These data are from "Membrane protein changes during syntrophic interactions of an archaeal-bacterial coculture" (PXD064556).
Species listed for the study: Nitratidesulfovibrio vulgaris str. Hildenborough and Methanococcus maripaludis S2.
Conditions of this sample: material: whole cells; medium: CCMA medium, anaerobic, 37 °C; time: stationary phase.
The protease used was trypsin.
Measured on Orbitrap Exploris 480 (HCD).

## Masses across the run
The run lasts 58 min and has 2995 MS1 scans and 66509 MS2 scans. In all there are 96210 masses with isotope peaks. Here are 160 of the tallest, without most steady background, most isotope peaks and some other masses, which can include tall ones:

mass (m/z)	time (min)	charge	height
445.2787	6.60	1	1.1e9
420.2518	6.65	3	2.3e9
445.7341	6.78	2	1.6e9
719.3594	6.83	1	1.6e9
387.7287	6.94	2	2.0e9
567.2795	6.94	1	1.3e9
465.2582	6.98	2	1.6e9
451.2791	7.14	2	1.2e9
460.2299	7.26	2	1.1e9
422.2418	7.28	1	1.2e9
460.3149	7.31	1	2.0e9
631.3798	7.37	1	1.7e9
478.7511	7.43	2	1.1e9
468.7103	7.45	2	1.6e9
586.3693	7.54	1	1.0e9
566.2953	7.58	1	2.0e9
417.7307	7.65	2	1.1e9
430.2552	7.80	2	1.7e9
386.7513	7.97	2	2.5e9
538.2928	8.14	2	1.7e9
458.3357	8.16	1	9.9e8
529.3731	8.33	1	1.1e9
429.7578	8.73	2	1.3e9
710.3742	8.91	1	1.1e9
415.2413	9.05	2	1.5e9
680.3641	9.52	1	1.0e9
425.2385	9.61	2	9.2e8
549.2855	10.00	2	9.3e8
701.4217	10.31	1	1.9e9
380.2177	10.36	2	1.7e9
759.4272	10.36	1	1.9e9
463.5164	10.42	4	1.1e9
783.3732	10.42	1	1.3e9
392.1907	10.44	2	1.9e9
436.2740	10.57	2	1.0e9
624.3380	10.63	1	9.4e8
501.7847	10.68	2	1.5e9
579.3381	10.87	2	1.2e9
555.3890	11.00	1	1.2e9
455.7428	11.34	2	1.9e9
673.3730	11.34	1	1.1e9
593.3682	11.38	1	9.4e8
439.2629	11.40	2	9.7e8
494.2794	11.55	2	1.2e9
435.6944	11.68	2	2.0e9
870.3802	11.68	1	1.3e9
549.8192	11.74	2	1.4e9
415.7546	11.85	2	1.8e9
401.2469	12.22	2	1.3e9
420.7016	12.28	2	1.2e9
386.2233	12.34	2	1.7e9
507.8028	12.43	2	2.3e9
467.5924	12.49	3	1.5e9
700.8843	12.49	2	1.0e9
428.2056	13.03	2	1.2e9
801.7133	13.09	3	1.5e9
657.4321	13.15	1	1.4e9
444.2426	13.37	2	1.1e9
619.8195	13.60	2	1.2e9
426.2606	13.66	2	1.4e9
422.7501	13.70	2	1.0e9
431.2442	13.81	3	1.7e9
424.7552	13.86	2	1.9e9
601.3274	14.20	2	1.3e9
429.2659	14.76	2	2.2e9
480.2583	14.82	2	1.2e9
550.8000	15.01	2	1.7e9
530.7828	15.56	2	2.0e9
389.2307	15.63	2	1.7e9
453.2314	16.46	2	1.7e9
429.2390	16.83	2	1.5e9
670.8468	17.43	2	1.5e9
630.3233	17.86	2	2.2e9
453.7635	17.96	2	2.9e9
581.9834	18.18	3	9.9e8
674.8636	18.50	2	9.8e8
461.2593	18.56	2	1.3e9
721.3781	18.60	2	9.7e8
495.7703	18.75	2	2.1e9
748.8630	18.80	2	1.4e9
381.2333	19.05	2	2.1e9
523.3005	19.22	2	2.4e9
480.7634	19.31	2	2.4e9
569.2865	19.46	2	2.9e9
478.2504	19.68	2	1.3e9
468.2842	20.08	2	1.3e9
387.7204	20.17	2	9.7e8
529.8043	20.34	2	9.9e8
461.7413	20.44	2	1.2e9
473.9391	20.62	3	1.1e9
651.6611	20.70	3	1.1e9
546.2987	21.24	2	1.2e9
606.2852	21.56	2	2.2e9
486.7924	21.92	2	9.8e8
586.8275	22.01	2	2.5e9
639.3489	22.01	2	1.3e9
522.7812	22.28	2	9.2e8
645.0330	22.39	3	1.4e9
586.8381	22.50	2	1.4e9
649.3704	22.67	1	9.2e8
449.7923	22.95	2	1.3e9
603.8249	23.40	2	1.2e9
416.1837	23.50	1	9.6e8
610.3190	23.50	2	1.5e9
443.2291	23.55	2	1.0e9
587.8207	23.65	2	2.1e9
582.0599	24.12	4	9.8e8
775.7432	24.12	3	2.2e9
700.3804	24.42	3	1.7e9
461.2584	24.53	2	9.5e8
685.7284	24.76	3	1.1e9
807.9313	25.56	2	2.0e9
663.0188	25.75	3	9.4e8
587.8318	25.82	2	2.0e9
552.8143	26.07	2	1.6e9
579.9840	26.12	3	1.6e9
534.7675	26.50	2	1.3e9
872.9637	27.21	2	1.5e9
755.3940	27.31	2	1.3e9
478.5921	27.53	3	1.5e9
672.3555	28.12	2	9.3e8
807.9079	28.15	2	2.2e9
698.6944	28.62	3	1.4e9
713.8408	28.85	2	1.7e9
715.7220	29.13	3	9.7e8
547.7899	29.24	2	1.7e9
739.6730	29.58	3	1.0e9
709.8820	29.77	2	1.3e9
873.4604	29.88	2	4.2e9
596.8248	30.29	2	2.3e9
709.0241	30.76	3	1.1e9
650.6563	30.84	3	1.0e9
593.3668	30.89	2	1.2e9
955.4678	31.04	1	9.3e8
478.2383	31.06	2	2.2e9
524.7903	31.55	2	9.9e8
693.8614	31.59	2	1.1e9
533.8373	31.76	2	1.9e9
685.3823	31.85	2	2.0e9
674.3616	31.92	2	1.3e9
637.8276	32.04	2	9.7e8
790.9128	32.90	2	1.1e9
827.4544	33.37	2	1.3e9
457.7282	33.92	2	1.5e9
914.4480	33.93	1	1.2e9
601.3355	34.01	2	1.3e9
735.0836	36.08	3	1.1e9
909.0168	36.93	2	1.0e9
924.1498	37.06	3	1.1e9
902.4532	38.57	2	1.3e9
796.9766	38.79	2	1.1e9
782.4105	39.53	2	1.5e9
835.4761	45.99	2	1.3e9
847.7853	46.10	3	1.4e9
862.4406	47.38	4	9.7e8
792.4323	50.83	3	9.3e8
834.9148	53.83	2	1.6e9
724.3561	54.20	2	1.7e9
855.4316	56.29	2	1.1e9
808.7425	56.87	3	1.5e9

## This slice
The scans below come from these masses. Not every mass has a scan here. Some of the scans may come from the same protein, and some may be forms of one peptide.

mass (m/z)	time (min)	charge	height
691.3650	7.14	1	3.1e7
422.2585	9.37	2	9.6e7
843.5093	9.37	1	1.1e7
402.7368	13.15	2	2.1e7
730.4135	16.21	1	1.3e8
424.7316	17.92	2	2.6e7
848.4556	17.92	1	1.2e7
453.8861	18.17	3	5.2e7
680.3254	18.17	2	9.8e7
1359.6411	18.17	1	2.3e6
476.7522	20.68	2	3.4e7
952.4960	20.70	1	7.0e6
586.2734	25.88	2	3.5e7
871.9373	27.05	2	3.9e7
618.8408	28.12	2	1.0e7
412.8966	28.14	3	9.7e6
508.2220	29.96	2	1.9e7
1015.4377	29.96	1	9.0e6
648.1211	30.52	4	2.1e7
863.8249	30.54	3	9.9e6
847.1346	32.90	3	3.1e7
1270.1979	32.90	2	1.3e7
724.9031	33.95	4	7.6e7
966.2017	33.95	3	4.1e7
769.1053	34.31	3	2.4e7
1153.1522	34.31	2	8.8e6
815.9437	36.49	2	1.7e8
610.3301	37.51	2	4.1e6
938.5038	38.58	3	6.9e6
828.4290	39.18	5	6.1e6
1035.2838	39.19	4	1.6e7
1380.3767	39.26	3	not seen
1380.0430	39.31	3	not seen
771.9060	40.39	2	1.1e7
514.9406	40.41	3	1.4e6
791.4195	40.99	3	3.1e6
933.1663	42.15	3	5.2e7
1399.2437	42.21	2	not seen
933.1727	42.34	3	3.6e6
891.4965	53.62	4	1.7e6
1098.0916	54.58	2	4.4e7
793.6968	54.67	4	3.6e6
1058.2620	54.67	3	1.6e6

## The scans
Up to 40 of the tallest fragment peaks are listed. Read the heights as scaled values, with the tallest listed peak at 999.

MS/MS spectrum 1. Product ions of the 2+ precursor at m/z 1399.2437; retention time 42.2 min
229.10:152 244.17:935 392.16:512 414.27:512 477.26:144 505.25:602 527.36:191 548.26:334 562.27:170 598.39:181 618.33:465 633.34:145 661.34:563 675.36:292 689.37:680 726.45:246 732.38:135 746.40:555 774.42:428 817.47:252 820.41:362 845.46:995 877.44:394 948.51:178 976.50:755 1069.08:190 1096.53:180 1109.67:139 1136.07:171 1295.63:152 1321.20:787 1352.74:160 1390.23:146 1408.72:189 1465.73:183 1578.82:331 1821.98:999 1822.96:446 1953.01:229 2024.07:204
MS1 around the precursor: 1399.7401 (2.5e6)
Possible sequences: {"GVPMYLLAMPDEKNEGNLVQAIGIPK": 0.99}
Identified fragments: 244.17 [y2] | 414.27 [y4] | 527.36 [y5] | 598.39 [y6] | 726.45 [y7] | 1109.67 [y11] | 1821.98 [y17] | 1953.01 [y18] | 2024.07 [y19] | 1069.08 [y20^2+] | 1321.20 [y24^2+] | 548.26 [b5] | 661.34 [b6] | 774.42 [b7] | 845.46 [b8] | 976.50 [b9] | 1136.07 [b21^2+] | 817.47 [a8] | 948.51 [a9] | 1390.23 [precursor-H2O^2+] | 229.10 [int PM] | 392.16 [int PMY] | 505.25 [int PMYL] | 618.33 [int PMYLL] | 689.37 [int PMYLLA]

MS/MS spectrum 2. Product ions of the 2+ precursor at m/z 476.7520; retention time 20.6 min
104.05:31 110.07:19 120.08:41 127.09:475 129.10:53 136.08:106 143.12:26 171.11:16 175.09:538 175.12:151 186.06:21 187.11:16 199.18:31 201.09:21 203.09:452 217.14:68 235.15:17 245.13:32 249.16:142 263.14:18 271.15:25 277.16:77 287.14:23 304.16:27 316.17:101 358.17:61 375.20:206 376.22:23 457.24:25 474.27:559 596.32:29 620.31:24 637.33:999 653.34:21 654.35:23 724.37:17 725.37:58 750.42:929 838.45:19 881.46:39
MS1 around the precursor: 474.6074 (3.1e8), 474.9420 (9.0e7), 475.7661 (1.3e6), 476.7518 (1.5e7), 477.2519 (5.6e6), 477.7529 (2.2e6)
Possible sequences: {"AMLYVAER": 0.99}
Identified fragments: 175.12 [y1] | 304.16 [y2] | 375.20 [y3] | 474.27 [y4] | 637.33 [y5] | 750.42 [y6] | 881.46 [y7] | 203.09 [b2] | 316.17 [b3] | 287.14 [y2-NH3] | 358.17 [y3-NH3] | 457.24 [y4-NH3] | 620.31 [y5-NH3] | 175.09 [a2] | 143.12 [int VA-CO] | 171.11 [int VA] | 201.09 [int AE] | 217.14 [int ML-CO] | 235.15 [int YV-CO] | 245.13 [int ML] | 249.16 [int LY-CO] | 263.14 [int YV] | 277.16 [int LY] | 104.05 [immonium M] | 136.08 [immonium Y]

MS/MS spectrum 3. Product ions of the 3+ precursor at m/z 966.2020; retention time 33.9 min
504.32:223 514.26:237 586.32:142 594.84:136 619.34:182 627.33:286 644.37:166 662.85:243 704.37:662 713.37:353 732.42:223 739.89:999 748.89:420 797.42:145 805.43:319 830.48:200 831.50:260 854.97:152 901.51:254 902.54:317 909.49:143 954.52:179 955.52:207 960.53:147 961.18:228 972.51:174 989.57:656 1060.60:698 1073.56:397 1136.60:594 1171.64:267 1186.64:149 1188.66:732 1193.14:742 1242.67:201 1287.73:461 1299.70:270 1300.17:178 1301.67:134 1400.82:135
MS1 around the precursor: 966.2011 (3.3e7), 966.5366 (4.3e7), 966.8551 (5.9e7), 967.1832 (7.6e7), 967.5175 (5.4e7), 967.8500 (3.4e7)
Possible sequences: {"IALQQQDKEQAATALVQASAVLDKAASK": 0.99}
Identified fragments: 504.32 [y5] | 619.34 [y6] | 732.42 [y7] | 831.50 [y8] | 902.54 [y9] | 989.57 [y10] | 1060.60 [y11] | 1188.66 [y12] | 594.84 [y12^2+] | 1287.73 [y13] | 644.37 [y13^2+] | 1400.82 [y14] | 797.42 [b7] | 627.33 [b11^2+] | 662.85 [b12^2+] | 713.37 [b13^2+] | 748.89 [b14^2+] | 805.43 [b15^2+] | 854.97 [b16^2+] | 954.52 [b18^2+] | 1171.64 [y12-NH3] | 586.32 [y12-NH3^2+] | 704.37 [b13-H2O^2+] | 739.89 [b14-H2O^2+] | 960.53 [precursor-NH3^3+]

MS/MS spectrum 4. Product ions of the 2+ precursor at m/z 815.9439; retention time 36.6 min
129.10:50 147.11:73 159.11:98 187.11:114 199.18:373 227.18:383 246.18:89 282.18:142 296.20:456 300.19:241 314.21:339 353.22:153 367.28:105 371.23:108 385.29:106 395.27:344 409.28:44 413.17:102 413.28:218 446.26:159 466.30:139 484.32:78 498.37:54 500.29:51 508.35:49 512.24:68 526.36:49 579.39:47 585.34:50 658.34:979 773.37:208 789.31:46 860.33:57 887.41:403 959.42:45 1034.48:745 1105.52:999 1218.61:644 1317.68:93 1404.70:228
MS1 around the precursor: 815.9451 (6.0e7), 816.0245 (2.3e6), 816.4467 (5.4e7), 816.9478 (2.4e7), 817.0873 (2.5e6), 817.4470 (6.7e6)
Possible sequences: {"LLSVLAFNDPDAEVK": 0.99}
Identified fragments: 147.11 [y1] | 246.18 [y2] | 446.26 [y4] | 658.34 [y6] | 773.37 [y7] | 887.41 [y8] | 1034.48 [y9] | 1105.52 [y10] | 1218.61 [y11] | 1317.68 [y12] | 1404.70 [y13] | 227.18 [b2] | 314.21 [b3] | 413.28 [b4] | 526.36 [b5] | 129.10 [y1-H2O] | 296.20 [b3-H2O] | 395.27 [b4-H2O] | 508.35 [b5-H2O] | 579.39 [b6-H2O] | 199.18 [a2] | 385.29 [a4] | 159.11 [int SV-CO] | 187.11 [int SV] | 282.18 [int LSV-H2O] | 300.19 [int LSV] | 371.23 [int SVLA] | 413.17 [int PDAE] | 512.24 [int PDAEV]

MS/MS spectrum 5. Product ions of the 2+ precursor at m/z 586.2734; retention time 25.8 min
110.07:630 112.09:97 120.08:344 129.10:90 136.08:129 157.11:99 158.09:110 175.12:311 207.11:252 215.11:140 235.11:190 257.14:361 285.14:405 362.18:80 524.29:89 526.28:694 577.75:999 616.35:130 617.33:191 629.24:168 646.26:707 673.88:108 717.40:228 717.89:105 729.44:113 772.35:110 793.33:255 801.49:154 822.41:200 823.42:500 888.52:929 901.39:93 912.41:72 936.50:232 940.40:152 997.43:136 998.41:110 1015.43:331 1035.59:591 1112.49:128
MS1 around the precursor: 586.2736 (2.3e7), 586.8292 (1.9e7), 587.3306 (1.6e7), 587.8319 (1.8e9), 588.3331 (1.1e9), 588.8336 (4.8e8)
Possible sequences: {"RNEMDFFGR": 0.99}
Identified fragments: 175.12 [y1] | 526.28 [y4] | 772.35 [y6] | 901.39 [y7] | 1015.43 [y8] | 646.26 [b5] | 793.33 [b6] | 940.40 [b7] | 997.43 [b8] | 157.11 [y1-H2O] | 158.09 [y1-NH3] | 215.11 [y2-NH3] | 362.18 [y3-NH3] | 998.41 [y8-NH3] | 629.24 [b5-NH3] | 912.41 [a7] | 577.75 [precursor-NH3^2+] | 112.09 [immonium R-NH3] | 120.08 [immonium F]

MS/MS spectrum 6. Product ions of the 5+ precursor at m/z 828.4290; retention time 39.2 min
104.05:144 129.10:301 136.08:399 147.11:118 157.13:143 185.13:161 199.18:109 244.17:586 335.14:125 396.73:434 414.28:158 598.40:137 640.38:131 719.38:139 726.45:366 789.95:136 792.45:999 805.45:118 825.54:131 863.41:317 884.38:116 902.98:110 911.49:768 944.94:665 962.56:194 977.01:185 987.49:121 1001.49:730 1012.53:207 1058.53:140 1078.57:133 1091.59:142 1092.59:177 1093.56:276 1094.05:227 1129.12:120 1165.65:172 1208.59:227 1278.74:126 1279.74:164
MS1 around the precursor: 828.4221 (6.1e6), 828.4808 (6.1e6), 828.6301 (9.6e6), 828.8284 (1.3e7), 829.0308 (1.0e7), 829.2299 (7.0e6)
Compared with scan 1, the neutral mass is about 1340.64 Da heavier. Recurring here: that scan's y2, y4, y6 and y7.
Possible sequences: {"LAAMESHWETGKGVPMYLLAMPDEKNEGNLVQAIGIPK": 0.90}
Identified fragments: 147.11 [y1] | 244.17 [y2] | 414.28 [y4] | 598.40 [y6] | 726.45 [y7] | 805.45 [y15^2+] | 911.49 [y17^2+] | 977.01 [y18^2+] | 1012.53 [y19^2+] | 185.13 [b2] | 863.41 [b16^2+] | 944.94 [b17^2+] | 1001.49 [b18^2+] | 129.10 [y1-H2O] | 902.98 [y17-NH3^2+] | 157.13 [a2] | 104.05 [immonium M] | 136.08 [immonium Y]
Likely interfering peptide: LIDAEPLKDAVLIEGLPGIGHVGR/3 at m/z 828.15, with 792.45 [y8] | 962.56 [y10] | 1091.59 [y11] | 1165.65 [b11] | 1278.74 [b12]

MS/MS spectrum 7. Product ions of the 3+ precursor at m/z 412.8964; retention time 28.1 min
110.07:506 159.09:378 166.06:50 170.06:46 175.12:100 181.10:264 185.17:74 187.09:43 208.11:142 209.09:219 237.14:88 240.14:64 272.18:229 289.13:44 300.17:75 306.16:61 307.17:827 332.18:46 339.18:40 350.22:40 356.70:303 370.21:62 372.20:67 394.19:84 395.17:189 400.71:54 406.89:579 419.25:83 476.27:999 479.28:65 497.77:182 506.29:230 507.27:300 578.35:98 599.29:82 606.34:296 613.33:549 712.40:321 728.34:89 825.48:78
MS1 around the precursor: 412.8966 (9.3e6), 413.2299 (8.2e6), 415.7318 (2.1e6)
Possible sequences: {"QPWIVHGLMR": 0.99}
Identified fragments: 175.12 [y1] | 306.16 [y2] | 419.25 [y3] | 476.27 [y4] | 613.33 [y5] | 307.17 [y5^2+] | 712.40 [y6] | 356.70 [y6^2+] | 825.48 [y7] | 506.29 [y8^2+] | 370.21 [y9^3+] | 289.13 [y2-NH3] | 497.77 [y8-NH3^2+] | 208.11 [b2-H2O] | 209.09 [b2-NH3] | 394.19 [b3-H2O] | 395.17 [b3-NH3] | 507.27 [b4-H2O] | 606.34 [b5-H2O] | 372.20 [b6-H2O^2+] | 400.71 [b7-H2O^2+] | 406.89 [precursor-H2O^3+] | 237.14 [int VH] | 272.18 [int WI-CO] | 300.17 [int WI] | 350.22 [int IVH] | 110.07 [immonium H] | 159.09 [immonium W]

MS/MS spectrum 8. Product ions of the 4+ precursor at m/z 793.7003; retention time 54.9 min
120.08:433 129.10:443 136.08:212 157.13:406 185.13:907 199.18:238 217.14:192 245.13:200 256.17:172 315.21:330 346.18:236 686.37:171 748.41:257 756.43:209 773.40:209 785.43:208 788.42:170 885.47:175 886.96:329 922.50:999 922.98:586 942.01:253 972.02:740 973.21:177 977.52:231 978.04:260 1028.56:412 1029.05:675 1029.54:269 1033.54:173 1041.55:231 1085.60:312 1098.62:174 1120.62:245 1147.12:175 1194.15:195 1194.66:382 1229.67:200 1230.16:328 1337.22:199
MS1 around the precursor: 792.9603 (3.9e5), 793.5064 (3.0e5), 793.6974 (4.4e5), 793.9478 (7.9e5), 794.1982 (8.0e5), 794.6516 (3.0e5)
Possible sequences: {"IAAPFTLAFAILVAVQGHSHGNTVAEIQPAK": 0.90}
Identified fragments: 315.21 [y3] | 756.43 [y7] | 773.40 [y15^2+] | 886.96 [y17^2+] | 972.02 [y19^2+] | 1028.56 [y20^2+] | 1120.62 [y22^2+] | 1194.15 [y23^2+] | 1229.67 [y24^2+] | 185.13 [b2] | 256.17 [b3] | 129.10 [y1-H2O] | 157.13 [a2] | 346.18 [int PFT] | 120.08 [immonium F] | 1029.05 [y20^2+ isotope] | 1194.66 [y23^2+ isotope] | 1230.16 [y24^2+ isotope]

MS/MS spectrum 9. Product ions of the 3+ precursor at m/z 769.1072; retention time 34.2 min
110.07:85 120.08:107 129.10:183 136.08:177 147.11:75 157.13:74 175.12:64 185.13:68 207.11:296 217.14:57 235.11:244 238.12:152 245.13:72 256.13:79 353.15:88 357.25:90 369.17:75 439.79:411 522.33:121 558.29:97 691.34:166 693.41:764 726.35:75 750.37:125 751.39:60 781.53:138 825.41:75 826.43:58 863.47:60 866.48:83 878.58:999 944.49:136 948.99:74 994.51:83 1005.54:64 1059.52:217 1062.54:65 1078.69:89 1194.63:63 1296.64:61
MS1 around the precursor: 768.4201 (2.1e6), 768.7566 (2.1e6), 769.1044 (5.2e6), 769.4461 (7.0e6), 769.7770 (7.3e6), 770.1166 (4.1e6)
Possible sequences: {"AYVDKNPGVDPASIPPLTLPLK": 0.90}
Identified fragments: 147.11 [y1] | 357.25 [y3] | 781.53 [y7] | 878.58 [y8] | 439.79 [y8^2+] | 1078.69 [y10] | 235.11 [b2] | 691.34 [b6] | 944.49 [b9] | 1059.52 [b10] | 129.10 [y1-H2O] | 1296.64 [b13-H2O] | 207.11 [a2] | 238.12 [int PAS-H2O] | 256.13 [int PAS] | 522.33 [int PPLTL] | 136.08 [immonium Y]

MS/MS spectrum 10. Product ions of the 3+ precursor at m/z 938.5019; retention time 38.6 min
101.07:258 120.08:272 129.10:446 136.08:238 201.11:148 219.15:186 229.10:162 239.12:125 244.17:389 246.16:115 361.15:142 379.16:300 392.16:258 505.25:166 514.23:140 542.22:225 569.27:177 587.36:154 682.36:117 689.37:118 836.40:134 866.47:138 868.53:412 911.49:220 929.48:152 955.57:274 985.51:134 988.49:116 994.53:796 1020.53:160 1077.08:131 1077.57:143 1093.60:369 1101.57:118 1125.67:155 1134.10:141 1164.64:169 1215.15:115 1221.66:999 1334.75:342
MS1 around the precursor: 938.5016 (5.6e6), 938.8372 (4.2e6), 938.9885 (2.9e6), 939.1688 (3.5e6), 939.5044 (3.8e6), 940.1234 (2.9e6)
Possible sequences: {"GVPMYLLAM[+15.9949]PDEKNEGNLVQAIGIPK": 0.60}
Identified fragments: 244.17 [y2] | 911.49 [y17^2+] | 1020.53 [y19^2+] | 1077.08 [y20^2+] | 1215.15 [y22^2+] | 1334.75 [y13-H2O] | 129.10 [a2] | 392.16 [int PMY] | 505.25 [int PMYL] | 689.37 [int PMYLLA] | 101.07 [immonium Q] | 136.08 [immonium Y]

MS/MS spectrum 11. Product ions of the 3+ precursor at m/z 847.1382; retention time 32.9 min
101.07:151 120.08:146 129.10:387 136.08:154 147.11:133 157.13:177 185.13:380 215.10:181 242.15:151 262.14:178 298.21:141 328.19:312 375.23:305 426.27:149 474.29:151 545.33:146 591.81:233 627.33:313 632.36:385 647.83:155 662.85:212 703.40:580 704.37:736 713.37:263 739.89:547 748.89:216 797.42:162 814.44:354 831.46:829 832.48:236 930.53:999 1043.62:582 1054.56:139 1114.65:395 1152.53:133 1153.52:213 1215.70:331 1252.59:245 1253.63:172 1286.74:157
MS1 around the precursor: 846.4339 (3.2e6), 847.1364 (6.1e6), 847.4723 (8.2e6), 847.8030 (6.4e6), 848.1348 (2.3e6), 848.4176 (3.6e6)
Compared with scan 3, the neutral mass is about 357.19 Da lighter. The peaks in common include scan 3's b7, b11^2+, b12^2+, b13^2+ and b14^2+. Shifted by that mass: scan 3's y7 to 375.23 (y3 here), y8 to 474.29 (y4 here), y9 to 545.33 (y5 here), y10 to 632.36 (y6 here), y11 to 703.40 (y7 here).
Possible sequences: {"IALQQQDKEQAATALVQASAVLDK": 0.99}
Identified fragments: 147.11 [y1] | 262.14 [y2] | 375.23 [y3] | 474.29 [y4] | 545.33 [y5] | 632.36 [y6] | 703.40 [y7] | 831.46 [y8] | 930.53 [y9] | 1043.62 [y10] | 1114.65 [y11] | 1215.70 [y12] | 1286.74 [y13] | 185.13 [b2] | 298.21 [b3] | 426.27 [b4] | 797.42 [b7] | 1054.56 [b9] | 591.81 [b10^2+] | 627.33 [b11^2+] | 662.85 [b12^2+] | 713.37 [b13^2+] | 748.89 [b14^2+] | 129.10 [y1-H2O] | 814.44 [y8-NH3] | 704.37 [b13-H2O^2+] | 739.89 [b14-H2O^2+] | 157.13 [a2] | 242.15 [int LQ] | 328.19 [int VLD] | 101.07 [immonium Q]

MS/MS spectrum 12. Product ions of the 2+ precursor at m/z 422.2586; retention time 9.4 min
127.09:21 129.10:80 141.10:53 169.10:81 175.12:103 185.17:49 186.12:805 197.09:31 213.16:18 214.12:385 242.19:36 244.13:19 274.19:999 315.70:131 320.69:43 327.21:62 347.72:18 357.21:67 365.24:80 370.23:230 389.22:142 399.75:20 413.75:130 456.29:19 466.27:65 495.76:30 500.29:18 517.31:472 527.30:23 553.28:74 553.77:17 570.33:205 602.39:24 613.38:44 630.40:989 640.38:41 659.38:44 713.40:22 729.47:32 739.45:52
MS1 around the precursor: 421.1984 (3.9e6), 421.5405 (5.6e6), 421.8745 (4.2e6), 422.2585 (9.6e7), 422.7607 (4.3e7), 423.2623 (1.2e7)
Possible sequences: {"NVIKDVR": 0.99}
Identified fragments: 175.12 [y1] | 274.19 [y2] | 389.22 [y3] | 517.31 [y4] | 630.40 [y5] | 315.70 [y5^2+] | 729.47 [y6] | 365.24 [y6^2+] | 214.12 [b2] | 327.21 [b3] | 570.33 [b5] | 500.29 [y4-NH3] | 613.38 [y5-NH3] | 197.09 [b2-NH3] | 186.12 [a2] | 413.75 [precursor-NH3^2+] | 185.17 [int VI-CO] | 213.16 [int VI] | 242.19 [int IK] | 244.13 [int KD] | 357.21 [int IKD] | 456.29 [int VIKD]

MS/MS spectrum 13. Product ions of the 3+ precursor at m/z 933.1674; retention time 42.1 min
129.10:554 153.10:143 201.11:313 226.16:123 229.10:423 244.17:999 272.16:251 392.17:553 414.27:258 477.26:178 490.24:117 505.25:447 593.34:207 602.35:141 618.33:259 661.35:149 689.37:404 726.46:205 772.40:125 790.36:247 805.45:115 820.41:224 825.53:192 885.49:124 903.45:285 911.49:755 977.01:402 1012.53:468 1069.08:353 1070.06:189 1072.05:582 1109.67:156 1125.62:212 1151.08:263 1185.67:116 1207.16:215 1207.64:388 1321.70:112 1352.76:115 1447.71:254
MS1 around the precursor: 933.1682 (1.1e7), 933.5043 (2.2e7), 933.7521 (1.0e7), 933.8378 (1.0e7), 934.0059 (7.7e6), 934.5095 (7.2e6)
The same neutral mass as scan 1, in a different charge state and at about the same time. Shared peaks include scan 1's y2, y4, y7, y11 and y20^2+.
Possible sequences: {"GVPMYLLAMPDEKNEGNLVQAIGIPK": 0.99}
Identified fragments: 244.17 [y2] | 414.27 [y4] | 726.46 [y7] | 825.53 [y8] | 1109.67 [y11] | 1352.76 [y13] | 805.45 [y15^2+] | 911.49 [y17^2+] | 977.01 [y18^2+] | 1012.53 [y19^2+] | 1069.08 [y20^2+] | 1125.62 [y21^2+] | 1207.16 [y22^2+] | 129.10 [a2] | 226.16 [a3] | 201.11 [int PM-CO] | 229.10 [int PM] | 392.17 [int PMY] | 505.25 [int PMYL] | 618.33 [int PMYLL] | 689.37 [int PMYLLA]

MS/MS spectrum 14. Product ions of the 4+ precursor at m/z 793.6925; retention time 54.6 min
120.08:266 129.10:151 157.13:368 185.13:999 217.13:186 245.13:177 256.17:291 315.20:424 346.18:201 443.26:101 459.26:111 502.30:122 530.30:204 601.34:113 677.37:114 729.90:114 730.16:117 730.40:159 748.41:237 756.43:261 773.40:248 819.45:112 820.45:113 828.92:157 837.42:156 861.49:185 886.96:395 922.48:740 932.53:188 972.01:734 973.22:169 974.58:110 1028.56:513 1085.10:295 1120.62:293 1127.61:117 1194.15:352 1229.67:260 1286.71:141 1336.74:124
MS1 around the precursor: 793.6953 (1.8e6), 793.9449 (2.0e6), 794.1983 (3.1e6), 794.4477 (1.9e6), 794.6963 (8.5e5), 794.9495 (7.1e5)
Same precursor as scan 8 and at about the same time. Shared peaks include scan 8's y7, y15^2+, y17^2+, y19^2+, y20^2+, y22^2+, y23^2+ and y24^2+.
Possible sequences: {"IAAPFTLAFAILVAVQGHSHGNTVAEIQPAK": 0.99}
Identified fragments: 315.20 [y3] | 443.26 [y4] | 756.43 [y7] | 1127.61 [y11] | 773.40 [y15^2+] | 837.42 [y16^2+] | 886.96 [y17^2+] | 922.48 [y18^2+] | 972.01 [y19^2+] | 1028.56 [y20^2+] | 1085.10 [y21^2+] | 1120.62 [y22^2+] | 1194.15 [y23^2+] | 1229.67 [y24^2+] | 1336.74 [y26^2+] | 729.90 [y28^4+] | 185.13 [b2] | 256.17 [b3] | 601.34 [b6] | 932.53 [b9] | 129.10 [y1-H2O] | 828.92 [y16-NH3^2+] | 157.13 [a2] | 217.13 [int PF-CO] | 245.13 [int PF] | 346.18 [int PFT] | 459.26 [int PFTL] | 530.30 [int PFTLA] | 677.37 [int PFTLAF] | 120.08 [immonium F] | 730.16 [y28^4+ isotope]

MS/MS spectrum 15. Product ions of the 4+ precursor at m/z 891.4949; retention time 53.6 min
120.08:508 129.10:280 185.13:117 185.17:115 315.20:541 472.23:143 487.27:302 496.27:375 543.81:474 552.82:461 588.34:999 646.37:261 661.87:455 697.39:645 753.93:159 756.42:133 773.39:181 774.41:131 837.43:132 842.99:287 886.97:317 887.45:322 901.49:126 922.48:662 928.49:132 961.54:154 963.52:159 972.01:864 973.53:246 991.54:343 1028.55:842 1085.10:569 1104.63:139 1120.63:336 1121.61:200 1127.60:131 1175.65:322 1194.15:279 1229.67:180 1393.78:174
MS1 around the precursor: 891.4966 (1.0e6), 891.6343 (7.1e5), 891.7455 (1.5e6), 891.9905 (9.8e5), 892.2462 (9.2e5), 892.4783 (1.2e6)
Possible sequences: {"SFRIAAPFTLAFAILVAVQGHSHGNTVAEIQPAK with an M+1 precursor": 0.90}
Identified fragments: 315.20 [y3] | 756.42 [y7] | 1127.60 [y11] | 773.39 [y15^2+] | 837.43 [y16^2+] | 886.97 [y17^2+] | 922.48 [y18^2+] | 972.01 [y19^2+] | 1028.55 [y20^2+] | 1085.10 [y21^2+] | 1120.63 [y22^2+] | 1194.15 [y23^2+] | 1229.67 [y24^2+] | 646.37 [b6] | 991.54 [b9] | 496.27 [b9^2+] | 1104.63 [b10] | 552.82 [b10^2+] | 1175.65 [b11] | 588.34 [b11^2+] | 661.87 [b12^2+] | 1393.78 [b13] | 697.39 [b13^2+] | 753.93 [b14^2+] | 129.10 [y1-H2O] | 487.27 [b4-NH3] | 973.53 [b9-H2O] | 543.81 [b10-H2O^2+] | 185.13 [int IA] | 120.08 [immonium F]

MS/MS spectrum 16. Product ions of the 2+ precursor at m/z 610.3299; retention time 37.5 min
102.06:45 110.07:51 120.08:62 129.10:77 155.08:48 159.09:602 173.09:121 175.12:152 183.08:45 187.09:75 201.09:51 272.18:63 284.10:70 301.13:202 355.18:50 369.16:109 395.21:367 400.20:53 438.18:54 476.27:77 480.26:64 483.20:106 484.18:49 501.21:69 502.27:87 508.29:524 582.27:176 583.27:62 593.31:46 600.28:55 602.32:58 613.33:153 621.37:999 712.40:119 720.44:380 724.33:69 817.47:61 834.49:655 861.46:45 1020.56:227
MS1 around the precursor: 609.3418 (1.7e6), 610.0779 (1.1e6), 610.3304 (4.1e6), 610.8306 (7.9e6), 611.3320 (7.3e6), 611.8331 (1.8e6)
Relative to scan 7, this peptide measures about 17.02 Da lighter. Recurring here: that scan's y1, y4, y5 and y6.
Possible sequences: {"[-17.0265]-QPWIVHGLMR": 0.90}
Identified fragments: 175.12 [y1] | 476.27 [y4] | 613.33 [y5] | 712.40 [y6] | 110.07 [immonium H] | 159.09 [immonium W]

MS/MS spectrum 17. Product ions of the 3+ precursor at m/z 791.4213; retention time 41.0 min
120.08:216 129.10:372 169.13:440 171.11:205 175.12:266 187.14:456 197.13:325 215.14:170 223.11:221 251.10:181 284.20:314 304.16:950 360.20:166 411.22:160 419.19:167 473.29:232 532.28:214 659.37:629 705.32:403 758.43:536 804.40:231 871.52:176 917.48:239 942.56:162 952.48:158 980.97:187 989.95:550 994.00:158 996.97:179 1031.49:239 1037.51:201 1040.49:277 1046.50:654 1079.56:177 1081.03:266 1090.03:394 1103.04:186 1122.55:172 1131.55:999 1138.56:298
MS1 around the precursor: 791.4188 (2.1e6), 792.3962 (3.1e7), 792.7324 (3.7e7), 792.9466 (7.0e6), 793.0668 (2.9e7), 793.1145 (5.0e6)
Possible sequences: {"TLGGFEPKAGDDIEAIVWLQGR": 0.90}
Identified fragments: 175.12 [y1] | 360.20 [y3] | 473.29 [y4] | 659.37 [y5] | 758.43 [y6] | 871.52 [y7] | 942.56 [y8] | 1079.56 [y20^2+] | 215.14 [b2] | 197.13 [b2-H2O] | 187.14 [a2] | 284.20 [int AIV] | 120.08 [immonium F]

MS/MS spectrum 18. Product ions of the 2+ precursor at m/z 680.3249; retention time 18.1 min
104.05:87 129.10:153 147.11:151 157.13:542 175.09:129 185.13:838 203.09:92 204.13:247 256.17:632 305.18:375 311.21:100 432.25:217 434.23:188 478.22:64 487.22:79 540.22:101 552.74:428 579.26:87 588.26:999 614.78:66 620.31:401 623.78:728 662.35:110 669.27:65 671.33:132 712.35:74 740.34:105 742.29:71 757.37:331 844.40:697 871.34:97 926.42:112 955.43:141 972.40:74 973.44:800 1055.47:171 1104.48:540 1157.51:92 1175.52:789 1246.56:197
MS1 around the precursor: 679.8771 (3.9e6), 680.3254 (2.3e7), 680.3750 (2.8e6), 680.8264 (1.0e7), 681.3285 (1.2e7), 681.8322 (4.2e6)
Possible sequences: {"LAAMESHWETGK": 0.99}
Identified fragments: 147.11 [y1] | 204.13 [y2] | 305.18 [y3] | 434.23 [y4] | 620.31 [y5] | 757.37 [y6] | 844.40 [y7] | 973.44 [y8] | 487.22 [y8^2+] | 1104.48 [y9] | 552.74 [y9^2+] | 1175.52 [y10] | 588.26 [y10^2+] | 1246.56 [y11] | 623.78 [y11^2+] | 185.13 [b2] | 256.17 [b3] | 740.34 [b7] | 926.42 [b8] | 1055.47 [b9] | 129.10 [y1-H2O] | 955.43 [y8-H2O] | 478.22 [y8-H2O^2+] | 1157.51 [y10-H2O] | 579.26 [y10-H2O^2+] | 614.78 [y11-H2O^2+] | 157.13 [a2] | 712.35 [a7] | 175.09 [int AM-CO] | 203.09 [int AM] | 540.22 [int ESHW] | 104.05 [immonium M]

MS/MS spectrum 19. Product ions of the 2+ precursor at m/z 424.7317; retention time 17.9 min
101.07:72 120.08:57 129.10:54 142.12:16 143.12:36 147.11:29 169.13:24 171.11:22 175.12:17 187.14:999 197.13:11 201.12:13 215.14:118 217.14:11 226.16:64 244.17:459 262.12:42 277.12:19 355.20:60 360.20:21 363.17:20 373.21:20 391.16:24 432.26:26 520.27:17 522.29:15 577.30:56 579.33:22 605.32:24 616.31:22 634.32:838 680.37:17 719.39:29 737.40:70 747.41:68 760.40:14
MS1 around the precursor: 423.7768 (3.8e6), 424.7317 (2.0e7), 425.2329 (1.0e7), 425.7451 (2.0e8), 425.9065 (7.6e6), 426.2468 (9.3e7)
Possible sequences: {"TLGGFEPK": 0.99}
Identified fragments: 147.11 [y1] | 244.17 [y2] | 373.21 [y3] | 520.27 [y4] | 577.30 [y5] | 634.32 [y6] | 747.41 [y7] | 215.14 [b2] | 129.10 [y1-H2O] | 226.16 [y2-H2O] | 355.20 [y3-H2O] | 616.31 [y6-H2O] | 197.13 [b2-H2O] | 187.14 [a2] | 143.12 [int LG-CO] | 171.11 [int LG] | 262.12 [int GGF] | 391.16 [int GGFE] | 120.08 [immonium F]

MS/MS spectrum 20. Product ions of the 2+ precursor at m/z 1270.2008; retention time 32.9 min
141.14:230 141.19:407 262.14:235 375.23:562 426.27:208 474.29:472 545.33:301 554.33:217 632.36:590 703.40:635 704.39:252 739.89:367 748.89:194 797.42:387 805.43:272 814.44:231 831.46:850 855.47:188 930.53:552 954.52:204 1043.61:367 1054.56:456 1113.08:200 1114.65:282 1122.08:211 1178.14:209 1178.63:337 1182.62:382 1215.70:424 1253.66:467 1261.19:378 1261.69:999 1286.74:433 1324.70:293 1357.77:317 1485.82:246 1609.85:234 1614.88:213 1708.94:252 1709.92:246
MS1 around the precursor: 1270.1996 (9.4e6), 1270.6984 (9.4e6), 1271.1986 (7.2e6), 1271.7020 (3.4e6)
Same neutral mass as scan 11, at another charge and at about the same time. The peaks in common include scan 11's y6, y7, y8, y9, y10, y11, y12 and y13.
Possible sequences: {"IALQQQDKEQAATALVQASAVLDK": 0.99}
Identified fragments: 262.14 [y2] | 375.23 [y3] | 474.29 [y4] | 545.33 [y5] | 632.36 [y6] | 703.40 [y7] | 831.46 [y8] | 930.53 [y9] | 1043.61 [y10] | 1114.65 [y11] | 1215.70 [y12] | 1286.74 [y13] | 1357.77 [y14] | 1485.82 [y15] | 1614.88 [y16] | 1178.14 [y22^2+] | 426.27 [b4] | 554.33 [b5] | 797.42 [b7] | 1054.56 [b9] | 1182.62 [b10] | 1253.66 [b11] | 1324.70 [b12] | 748.89 [b14^2+] | 1609.85 [b15] | 805.43 [b15^2+] | 1708.94 [b16] | 954.52 [b18^2+] | 814.44 [y8-NH3] | 1113.08 [y21-NH3^2+] | 739.89 [b14-H2O^2+] | 1261.19 [precursor-H2O^2+] | 1261.69 [precursor-NH3^2+] | 1178.63 [y22^2+ isotope]

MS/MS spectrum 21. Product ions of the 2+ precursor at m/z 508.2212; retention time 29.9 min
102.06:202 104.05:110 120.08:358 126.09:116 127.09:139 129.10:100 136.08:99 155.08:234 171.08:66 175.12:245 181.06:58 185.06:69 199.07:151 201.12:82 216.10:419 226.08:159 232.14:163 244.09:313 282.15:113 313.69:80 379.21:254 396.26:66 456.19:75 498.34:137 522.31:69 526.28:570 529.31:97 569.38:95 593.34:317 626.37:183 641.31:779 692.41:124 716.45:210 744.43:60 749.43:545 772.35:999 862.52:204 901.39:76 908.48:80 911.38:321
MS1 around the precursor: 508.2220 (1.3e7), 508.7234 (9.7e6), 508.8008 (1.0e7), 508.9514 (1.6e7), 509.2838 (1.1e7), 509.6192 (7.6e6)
Against scan 5, the neutral mass is about 156.10 Da lighter. Recurring here: scan 5's y1, y4, y6 and y7.
Possible sequences: {"NEMDFFGR": 0.99}
Identified fragments: 175.12 [y1] | 232.14 [y2] | 379.21 [y3] | 526.28 [y4] | 641.31 [y5] | 772.35 [y6] | 901.39 [y7] | 244.09 [b2] | 226.08 [b2-H2O] | 216.10 [a2] | 102.06 [immonium E] | 104.05 [immonium M] | 120.08 [immonium F]
Likely interfering peptide: GPLGVAAYLR/2 at m/z 508.80, with 155.08 [b2] | 522.31 [y4] | 593.34 [y5] | 692.41 [y6] | 749.43 [y7] | 862.52 [y8]

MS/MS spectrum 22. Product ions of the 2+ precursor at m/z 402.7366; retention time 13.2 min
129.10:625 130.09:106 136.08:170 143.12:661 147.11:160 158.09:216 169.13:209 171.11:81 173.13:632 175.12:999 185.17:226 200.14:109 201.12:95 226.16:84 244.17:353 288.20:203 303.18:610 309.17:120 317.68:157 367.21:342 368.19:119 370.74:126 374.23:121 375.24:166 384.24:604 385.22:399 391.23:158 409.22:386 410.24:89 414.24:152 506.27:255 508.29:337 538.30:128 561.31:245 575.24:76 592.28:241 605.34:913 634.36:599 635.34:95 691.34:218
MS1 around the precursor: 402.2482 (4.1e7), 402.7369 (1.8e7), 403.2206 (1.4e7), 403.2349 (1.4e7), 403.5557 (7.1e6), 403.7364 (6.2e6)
Possible sequences: {"GLKDFPK": 0.99}
Identified fragments: 147.11 [y1] | 244.17 [y2] | 391.23 [y3] | 506.27 [y4] | 634.36 [y5] | 317.68 [y5^2+] | 374.23 [y6^2+] | 171.11 [b2] | 414.24 [b4] | 561.31 [b5] | 129.10 [y1-H2O] | 130.09 [y1-NH3] | 226.16 [y2-H2O] | 309.17 [y5-NH3^2+] | 143.12 [a2]

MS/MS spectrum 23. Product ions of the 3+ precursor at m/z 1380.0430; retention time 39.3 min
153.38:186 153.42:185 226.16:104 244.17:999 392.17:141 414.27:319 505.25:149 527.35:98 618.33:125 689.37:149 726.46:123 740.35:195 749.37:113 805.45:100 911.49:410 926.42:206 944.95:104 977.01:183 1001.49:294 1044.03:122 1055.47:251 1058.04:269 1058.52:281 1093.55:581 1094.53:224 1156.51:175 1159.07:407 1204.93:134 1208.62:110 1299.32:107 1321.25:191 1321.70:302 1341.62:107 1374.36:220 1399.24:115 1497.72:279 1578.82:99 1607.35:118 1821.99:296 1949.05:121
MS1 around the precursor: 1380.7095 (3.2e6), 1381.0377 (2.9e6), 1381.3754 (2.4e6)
Same neutral mass as scan 6, in a different charge state and at about the same time. Recurring here: scan 6's b17^2+, b18^2+, y2, y4, y7, y15^2+, y17^2+ and y18^2+.
Possible sequences: {"LAAMESHWETGKGVPMYLLAMPDEKNEGNLVQAIGIPK": 0.90}
Identified fragments: 244.17 [y2] | 414.27 [y4] | 527.35 [y5] | 726.46 [y7] | 805.45 [y15^2+] | 1821.99 [y17] | 911.49 [y17^2+] | 977.01 [y18^2+] | 1399.24 [y26^2+] | 740.35 [b7] | 926.42 [b8] | 1055.47 [b9] | 1156.51 [b10] | 1341.62 [b12] | 1497.72 [b14] | 749.37 [b14^2+] | 944.95 [b17^2+] | 1001.49 [b18^2+] | 1058.04 [b19^2+] | 1093.55 [b20^2+] | 1159.07 [b21^2+] | 226.16 [y2-H2O] | 1374.36 [precursor-NH3^3+] | 392.17 [int PMY] | 505.25 [int PMYL] | 689.37 [int PMYLLA]

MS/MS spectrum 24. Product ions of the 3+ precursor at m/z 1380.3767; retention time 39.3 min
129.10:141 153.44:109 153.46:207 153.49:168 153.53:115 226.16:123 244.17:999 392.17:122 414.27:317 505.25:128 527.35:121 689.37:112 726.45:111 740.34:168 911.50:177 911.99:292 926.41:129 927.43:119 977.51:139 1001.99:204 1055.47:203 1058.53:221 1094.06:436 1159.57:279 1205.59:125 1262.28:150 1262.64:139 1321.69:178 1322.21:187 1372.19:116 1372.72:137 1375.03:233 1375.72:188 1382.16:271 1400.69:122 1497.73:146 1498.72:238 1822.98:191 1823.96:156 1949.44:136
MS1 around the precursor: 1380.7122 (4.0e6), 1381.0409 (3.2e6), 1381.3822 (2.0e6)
Possible sequences: {"LAAMESHWETGKGVPMYLLAMPDEKN[+0.9840]EGNLVQAIGIPK": 0.35, "LAAMESHWETGKGVPMYLLAMPDEKNEGN[+0.9840]LVQAIGIPK": 0.30}
Too few site-determining ions to place the modification firmly.
Identified fragments, taking the likeliest candidate: 244.17 [y2] | 414.27 [y4] | 527.35 [y5] | 726.45 [y7] | 1822.98 [y17] | 911.99 [y17^2+] | 977.51 [y18^2+] | 1321.69 [y24^2+] | 740.34 [b7] | 926.41 [b8] | 1055.47 [b9] | 1497.73 [b14] | 129.10 [y1-H2O] | 226.16 [y2-H2O] | 392.17 [int PMY] | 505.25 [int PMYL] | 689.37 [int PMYLLA] | 1498.72 [b14 isotope]

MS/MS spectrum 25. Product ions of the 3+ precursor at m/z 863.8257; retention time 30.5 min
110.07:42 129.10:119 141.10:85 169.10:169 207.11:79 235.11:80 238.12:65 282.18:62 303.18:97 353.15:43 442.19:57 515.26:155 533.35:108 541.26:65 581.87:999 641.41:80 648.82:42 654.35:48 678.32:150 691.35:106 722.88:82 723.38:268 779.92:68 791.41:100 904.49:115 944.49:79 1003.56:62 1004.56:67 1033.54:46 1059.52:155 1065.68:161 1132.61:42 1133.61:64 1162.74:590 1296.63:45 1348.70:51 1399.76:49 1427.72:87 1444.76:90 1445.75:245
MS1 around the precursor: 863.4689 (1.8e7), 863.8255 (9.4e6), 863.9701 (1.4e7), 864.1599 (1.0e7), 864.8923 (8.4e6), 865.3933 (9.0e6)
Against scan 9, this peptide measures about 284.16 Da heavier. Recurring here: scan 9's b2, b6, b9 and b10. Shifted by that mass, divided by the ion's charge: scan 9's y3 to 641.41 (y6 here), y7 to 1065.68 (y10 here), y8 to 1162.74 (y11 here), y8^2+ to 581.87 (y11^2+ here).
Possible sequences: {"AYVDKNPGVDPASIPPLTLPLKGAR": 0.90}
Identified fragments: 303.18 [y3] | 641.41 [y6] | 1065.68 [y10] | 533.35 [y10^2+] | 1162.74 [y11] | 581.87 [y11^2+] | 235.11 [b2] | 691.35 [b6] | 944.49 [b9] | 1059.52 [b10] | 1427.72 [b14] | 1296.63 [b13-H2O] | 648.82 [b13-H2O^2+] | 207.11 [a2] | 141.10 [int PA-CO] | 169.10 [int PA]

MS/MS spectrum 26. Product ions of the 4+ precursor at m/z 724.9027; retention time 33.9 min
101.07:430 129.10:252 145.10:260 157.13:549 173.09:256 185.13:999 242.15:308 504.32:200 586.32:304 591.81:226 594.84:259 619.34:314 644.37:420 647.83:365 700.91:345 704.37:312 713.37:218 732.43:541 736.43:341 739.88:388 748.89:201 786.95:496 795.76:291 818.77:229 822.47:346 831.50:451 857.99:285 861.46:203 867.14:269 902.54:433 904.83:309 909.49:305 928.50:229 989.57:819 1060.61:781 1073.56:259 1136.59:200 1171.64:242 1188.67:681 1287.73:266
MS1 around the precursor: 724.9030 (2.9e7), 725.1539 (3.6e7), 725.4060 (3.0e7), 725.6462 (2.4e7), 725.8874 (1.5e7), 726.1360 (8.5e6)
Same neutral mass as scan 3, in a different charge state and at about the same time. The peaks in common include scan 3's y8, y9, y10, y11, y12, y12^2+, y13 and y13^2+.
Possible sequences: {"IALQQQDKEQAATALVQASAVLDKAASK": 0.99}
Identified fragments: 504.32 [y5] | 619.34 [y6] | 732.43 [y7] | 831.50 [y8] | 902.54 [y9] | 989.57 [y10] | 1060.61 [y11] | 1188.67 [y12] | 594.84 [y12^2+] | 1287.73 [y13] | 644.37 [y13^2+] | 700.91 [y14^2+] | 736.43 [y15^2+] | 786.95 [y16^2+] | 822.47 [y17^2+] | 857.99 [y18^2+] | 867.14 [y25^3+] | 904.83 [y26^3+] | 928.50 [y27^3+] | 185.13 [b2] | 591.81 [b10^2+] | 713.37 [b13^2+] | 748.89 [b14^2+] | 129.10 [y1-H2O] | 1171.64 [y12-NH3] | 586.32 [y12-NH3^2+] | 704.37 [b13-H2O^2+] | 739.88 [b14-H2O^2+] | 157.13 [a2] | 145.10 [int AT-CO] | 173.09 [int AT] | 242.15 [int LQ] | 101.07 [immonium Q]

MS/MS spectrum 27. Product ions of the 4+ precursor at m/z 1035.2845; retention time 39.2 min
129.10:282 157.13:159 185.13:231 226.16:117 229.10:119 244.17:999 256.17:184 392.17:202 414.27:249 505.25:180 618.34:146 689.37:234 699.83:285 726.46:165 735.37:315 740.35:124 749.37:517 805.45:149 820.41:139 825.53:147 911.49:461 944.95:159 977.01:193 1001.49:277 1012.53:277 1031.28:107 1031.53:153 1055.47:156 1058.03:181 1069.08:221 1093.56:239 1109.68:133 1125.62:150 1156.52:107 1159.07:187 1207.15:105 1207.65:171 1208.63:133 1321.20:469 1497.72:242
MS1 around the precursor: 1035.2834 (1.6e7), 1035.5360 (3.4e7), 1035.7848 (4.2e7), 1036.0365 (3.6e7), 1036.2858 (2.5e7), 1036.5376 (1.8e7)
Same neutral mass as scan 6, in a different charge state and at about the same time. Shared peaks include scan 6's b18^2+, y2, y4, y7, y15^2+, y17^2+, y18^2+ and y19^2+.
Possible sequences: {"LAAMESHWETGKGVPMYLLAMPDEKNEGNLVQAIGIPK": 0.99}
Identified fragments: 244.17 [y2] | 414.27 [y4] | 726.46 [y7] | 825.53 [y8] | 1109.68 [y11] | 805.45 [y15^2+] | 911.49 [y17^2+] | 977.01 [y18^2+] | 1012.53 [y19^2+] | 1069.08 [y20^2+] | 1125.62 [y21^2+] | 1207.15 [y22^2+] | 1321.20 [y24^2+] | 185.13 [b2] | 256.17 [b3] | 740.35 [b7] | 1055.47 [b9] | 1156.52 [b10] | 699.83 [b13^2+] | 1497.72 [b14] | 749.37 [b14^2+] | 944.95 [b17^2+] | 1001.49 [b18^2+] | 1058.03 [b19^2+] | 1093.56 [b20^2+] | 1159.07 [b21^2+] | 129.10 [y1-H2O] | 226.16 [y2-H2O] | 157.13 [a2] | 229.10 [int PM] | 392.17 [int PMY] | 505.25 [int PMYL] | 618.34 [int PMYLL] | 689.37 [int PMYLLA] | 1207.65 [y22^2+ isotope]

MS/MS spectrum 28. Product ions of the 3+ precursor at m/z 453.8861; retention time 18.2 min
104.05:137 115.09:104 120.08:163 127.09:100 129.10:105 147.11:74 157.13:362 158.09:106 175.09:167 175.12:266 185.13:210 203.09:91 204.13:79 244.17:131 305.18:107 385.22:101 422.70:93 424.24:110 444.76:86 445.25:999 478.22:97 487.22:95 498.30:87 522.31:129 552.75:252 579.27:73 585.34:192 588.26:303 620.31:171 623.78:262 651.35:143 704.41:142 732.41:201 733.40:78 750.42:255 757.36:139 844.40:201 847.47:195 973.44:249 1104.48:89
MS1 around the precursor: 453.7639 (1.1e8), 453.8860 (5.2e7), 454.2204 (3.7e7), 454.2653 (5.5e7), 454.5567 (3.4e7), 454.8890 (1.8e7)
The same neutral mass as scan 18, in a different charge state and at about the same time. Recurring here: scan 18's y6, y7, y8, y8^2+, y9, y9^2+, y10^2+ and y11^2+.
Possible sequences: {"LAAMESHWETGK": 0.99}
Identified fragments: 147.11 [y1] | 204.13 [y2] | 305.18 [y3] | 620.31 [y5] | 757.36 [y6] | 844.40 [y7] | 422.70 [y7^2+] | 973.44 [y8] | 487.22 [y8^2+] | 1104.48 [y9] | 552.75 [y9^2+] | 588.26 [y10^2+] | 623.78 [y11^2+] | 185.13 [b2] | 129.10 [y1-H2O] | 478.22 [y8-H2O^2+] | 157.13 [a2] | 175.09 [int AM-CO] | 203.09 [int AM] | 104.05 [immonium M]
Likely interfering peptide: RVELSFR/2 at m/z 453.76, with 175.12 [y1] | 385.22 [b3] | 522.31 [y4] | 585.34 [b5] | 651.35 [y5] | 732.41 [b6] | 750.42 [y6]

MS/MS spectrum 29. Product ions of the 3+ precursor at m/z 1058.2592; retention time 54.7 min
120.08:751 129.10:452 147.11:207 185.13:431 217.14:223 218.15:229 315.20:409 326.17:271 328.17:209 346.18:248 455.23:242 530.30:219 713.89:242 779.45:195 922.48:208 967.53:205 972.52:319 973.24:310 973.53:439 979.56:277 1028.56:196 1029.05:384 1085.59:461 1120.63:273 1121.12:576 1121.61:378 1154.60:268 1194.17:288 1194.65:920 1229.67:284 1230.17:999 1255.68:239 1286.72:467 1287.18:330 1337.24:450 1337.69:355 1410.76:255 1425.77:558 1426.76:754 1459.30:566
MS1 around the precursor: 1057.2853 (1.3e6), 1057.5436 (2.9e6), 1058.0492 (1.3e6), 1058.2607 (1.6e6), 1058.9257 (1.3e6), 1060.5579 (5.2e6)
Possible sequences: {"IAAPFTLAFAILVAVQGHSHGN[+0.9840]TVAEIQPAK": 0.35, "IAAPFTLAFAILVAVQ[+0.9840]GHSHGNTVAEIQPAK": 0.25, "IAAPFTLAFAILVAVQGHSHGNTVAEIQ[+0.9840]PAK": 0.20}
Too few site-determining ions to place the modification firmly.
Identified fragments, taking the likeliest candidate: 147.11 [y1] | 218.15 [y2] | 315.20 [y3] | 972.52 [y19^2+] | 1029.05 [y20^2+] | 1085.59 [y21^2+] | 1121.12 [y22^2+] | 1194.65 [y23^2+] | 1230.17 [y24^2+] | 1286.72 [y25^2+] | 1337.24 [y26^2+] | 1410.76 [y27^2+] | 1459.30 [y28^2+] | 185.13 [b2] | 129.10 [y1-H2O] | 328.17 [int PFT-H2O] | 346.18 [int PFT] | 530.30 [int PFTLA] | 120.08 [immonium F]

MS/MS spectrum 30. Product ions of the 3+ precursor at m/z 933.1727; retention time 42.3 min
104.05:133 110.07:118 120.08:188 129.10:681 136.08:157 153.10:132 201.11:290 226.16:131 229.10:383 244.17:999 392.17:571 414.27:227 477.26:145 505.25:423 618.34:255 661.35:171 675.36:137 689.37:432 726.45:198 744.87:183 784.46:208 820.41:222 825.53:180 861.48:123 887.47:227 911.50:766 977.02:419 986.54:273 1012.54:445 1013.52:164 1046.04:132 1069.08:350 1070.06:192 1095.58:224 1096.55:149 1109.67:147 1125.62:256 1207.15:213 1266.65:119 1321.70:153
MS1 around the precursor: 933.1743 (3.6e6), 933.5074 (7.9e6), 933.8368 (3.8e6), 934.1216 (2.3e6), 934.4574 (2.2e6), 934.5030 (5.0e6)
Same precursor as scan 13 and at about the same time. Recurring here: scan 13's y8, y11, y17^2+, y18^2+, y19^2+, y20^2+, y21^2+ and y22^2+.
Possible sequences: {"GVPMYLLAMPDEKNEGNLVQAIGIPK": 0.90}
Identified fragments: 244.17 [y2] | 414.27 [y4] | 726.45 [y7] | 825.53 [y8] | 1109.67 [y11] | 911.50 [y17^2+] | 977.02 [y18^2+] | 1012.54 [y19^2+] | 1069.08 [y20^2+] | 1125.62 [y21^2+] | 1207.15 [y22^2+] | 661.35 [b6] | 129.10 [a2] | 226.16 [a3] | 201.11 [int PM-CO] | 229.10 [int PM] | 392.17 [int PMY] | 505.25 [int PMYL] | 618.34 [int PMYLL] | 689.37 [int PMYLLA] | 104.05 [immonium M] | 136.08 [immonium Y]

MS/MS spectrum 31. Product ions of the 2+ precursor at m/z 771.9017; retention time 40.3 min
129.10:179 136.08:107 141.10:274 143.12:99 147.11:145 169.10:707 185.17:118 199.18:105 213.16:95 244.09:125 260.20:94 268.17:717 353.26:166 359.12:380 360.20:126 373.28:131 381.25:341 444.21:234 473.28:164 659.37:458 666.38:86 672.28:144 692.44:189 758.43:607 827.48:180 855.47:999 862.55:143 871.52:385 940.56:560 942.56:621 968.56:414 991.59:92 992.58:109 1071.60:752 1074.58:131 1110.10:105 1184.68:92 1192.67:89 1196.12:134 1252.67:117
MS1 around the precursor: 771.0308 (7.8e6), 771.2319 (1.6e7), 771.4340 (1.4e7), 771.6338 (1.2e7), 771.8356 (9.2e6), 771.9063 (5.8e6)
Relative to scan 17, this peptide measures about 829.45 Da lighter. Recurring here: scan 17's y3, y4, y5, y6, y7 and y8.
Possible sequences: {"AGDDIEAIVWLQGR": 0.99}
Identified fragments: 360.20 [y3] | 473.28 [y4] | 659.37 [y5] | 758.43 [y6] | 871.52 [y7] | 942.56 [y8] | 1071.60 [y9] | 1184.68 [y10] | 244.09 [b3] | 359.12 [b4] | 672.28 [b7]
Likely interfering peptide: AREILSAGGIPAVIIGDAPGIKDKDAMAEEGLGYVLIK/5 at m/z 771.03, with 147.11 [y1] | 260.20 [y2] | 373.28 [y3] | 692.44 [y6] | 855.47 [b9] | 968.56 [b10] | 991.59 [y9]

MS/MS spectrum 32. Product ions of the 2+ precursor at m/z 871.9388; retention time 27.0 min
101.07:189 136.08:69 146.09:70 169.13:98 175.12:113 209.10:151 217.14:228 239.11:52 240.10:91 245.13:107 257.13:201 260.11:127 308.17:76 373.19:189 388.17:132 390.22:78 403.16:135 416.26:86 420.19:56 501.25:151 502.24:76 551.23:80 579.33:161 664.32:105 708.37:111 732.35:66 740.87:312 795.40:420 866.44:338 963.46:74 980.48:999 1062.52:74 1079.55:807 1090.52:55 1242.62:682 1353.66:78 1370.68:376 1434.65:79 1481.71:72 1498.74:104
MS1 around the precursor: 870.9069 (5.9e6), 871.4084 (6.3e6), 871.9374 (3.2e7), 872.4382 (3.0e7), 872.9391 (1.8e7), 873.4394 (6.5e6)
Possible sequences: {"IMQQYVNASEYQIR": 0.99}
Identified fragments: 175.12 [y1] | 416.26 [y3] | 579.33 [y4] | 708.37 [y5] | 795.40 [y6] | 866.44 [y7] | 980.48 [y8] | 1079.55 [y9] | 1242.62 [y10] | 1370.68 [y11] | 1498.74 [y12] | 245.13 [b2] | 373.19 [b3] | 501.25 [b4] | 664.32 [b5] | 963.46 [y8-NH3] | 1062.52 [y9-NH3] | 1353.66 [y11-NH3] | 1481.71 [y12-NH3] | 740.87 [y12-H2O^2+] | 217.14 [a2] | 257.13 [int QQ] | 260.11 [int MQ] | 388.17 [int MQQ] | 420.19 [int QQY] | 551.23 [int MQQY] | 101.07 [immonium Q] | 136.08 [immonium Y]

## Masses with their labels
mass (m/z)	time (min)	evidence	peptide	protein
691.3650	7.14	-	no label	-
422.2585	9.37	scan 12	NVIKDVR	rpsT
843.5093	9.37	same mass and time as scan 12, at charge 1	NVIKDVR	rpsT
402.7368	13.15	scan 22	GLKDFPK	cydA
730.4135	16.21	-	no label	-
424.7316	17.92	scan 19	TLGGFEPK	Uncharacterized protein (Q72ER8)
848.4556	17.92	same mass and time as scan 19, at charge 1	TLGGFEPK	Uncharacterized protein (Q72ER8)
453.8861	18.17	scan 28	LAAMESHWETGK	cydA
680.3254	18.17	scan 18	LAAMESHWETGK	cydA
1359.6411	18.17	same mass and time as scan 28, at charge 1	LAAMESHWETGK	cydA
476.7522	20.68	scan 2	AMLYVAER	Uncharacterized protein (Q72ER8)
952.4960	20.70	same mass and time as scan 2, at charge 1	AMLYVAER	Uncharacterized protein (Q72ER8)
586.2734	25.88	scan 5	RNEMDFFGR	cydA
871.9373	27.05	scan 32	IMQQYVNASEYQIR	Uncharacterized protein (Q72ER8)
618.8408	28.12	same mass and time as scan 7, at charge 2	QPWIVHGLMR	cydA
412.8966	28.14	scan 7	QPWIVHGLMR	cydA
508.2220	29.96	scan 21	NEMDFFGR	cydA
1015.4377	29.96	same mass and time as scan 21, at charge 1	NEMDFFGR	cydA
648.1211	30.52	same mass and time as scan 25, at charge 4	AYVDKNPGVDPASIPPLTLPLKGAR	Uncharacterized protein (Q72ER8)
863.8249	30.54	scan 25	AYVDKNPGVDPASIPPLTLPLKGAR	Uncharacterized protein (Q72ER8)
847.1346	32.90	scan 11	IALQQQDKEQAATALVQASAVLDK	rpsT
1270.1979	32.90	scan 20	IALQQQDKEQAATALVQASAVLDK	rpsT
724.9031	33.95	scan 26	IALQQQDKEQAATALVQASAVLDKAASK	rpsT
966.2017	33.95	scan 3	IALQQQDKEQAATALVQASAVLDKAASK	rpsT
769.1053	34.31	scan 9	AYVDKNPGVDPASIPPLTLPLK	Uncharacterized protein (Q72ER8)
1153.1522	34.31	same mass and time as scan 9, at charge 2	AYVDKNPGVDPASIPPLTLPLK	Uncharacterized protein (Q72ER8)
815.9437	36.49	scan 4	LLSVLAFNDPDAEVK	cydA
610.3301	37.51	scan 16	[-17.0265]-QPWIVHGLMR	cydA
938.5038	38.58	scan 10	GVPMYLLAM[+15.9949]PDEKNEGNLVQAIGIPK (uncertain)	cydA, if the peptide is right
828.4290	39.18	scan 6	LAAMESHWETGKGVPMYLLAMPDEKNEGNLVQAIGIPK	cydA
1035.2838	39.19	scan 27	LAAMESHWETGKGVPMYLLAMPDEKNEGNLVQAIGIPK	cydA
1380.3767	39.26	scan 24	LAAMESHWETGKGVPMYLLAMPDEKN[+0.9840]EGNLVQAIGIPK (only a guess)	cydA, if the peptide is right
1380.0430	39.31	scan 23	LAAMESHWETGKGVPMYLLAMPDEKNEGNLVQAIGIPK	cydA
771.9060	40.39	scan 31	AGDDIEAIVWLQGR	Uncharacterized protein (Q72ER8)
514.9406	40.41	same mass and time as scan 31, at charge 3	AGDDIEAIVWLQGR	Uncharacterized protein (Q72ER8)
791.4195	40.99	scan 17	TLGGFEPKAGDDIEAIVWLQGR	Uncharacterized protein (Q72ER8)
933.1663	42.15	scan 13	GVPMYLLAMPDEKNEGNLVQAIGIPK	cydA
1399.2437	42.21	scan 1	GVPMYLLAMPDEKNEGNLVQAIGIPK	cydA
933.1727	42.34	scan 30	GVPMYLLAMPDEKNEGNLVQAIGIPK	cydA
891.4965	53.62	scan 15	SFRIAAPFTLAFAILVAVQGHSHGNTVAEIQPAK with an M+1 precursor	cydA
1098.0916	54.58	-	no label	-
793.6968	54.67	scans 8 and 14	IAAPFTLAFAILVAVQGHSHGNTVAEIQPAK	cydA
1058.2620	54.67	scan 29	IAAPFTLAFAILVAVQGHSHGN[+0.9840]TVAEIQPAK (only a guess)	cydA, if the peptide is right

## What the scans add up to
- Scans 1, 4, 5, 6, 7, 8, 13, 14, 15, 16, 18, 21, 22, 23, 27, 28 and 30: 10 peptides of Cytochrome d ubiquinol oxidase, subunit I (cydA, Q726A2, Nitratidesulfovibrio vulgaris). These scans cover residues 207-309 and 379-388 of its 433 residues. Scans 10, 24 and 29 may belong here too.
- Scans 2, 9, 17, 19, 25, 31 and 32: 7 peptides of Uncharacterized protein (DVU_0501, Q72ER8, Nitratidesulfovibrio vulgaris). These scans cover residues 170-208 and 241-270 of its 273 residues.
- Scans 3, 11, 12, 20 and 26: 3 peptides of Small ribosomal subunit protein bS20 (rpsT, Q72AU4, Nitratidesulfovibrio vulgaris). These scans cover residues 30-64 of its 87 residues.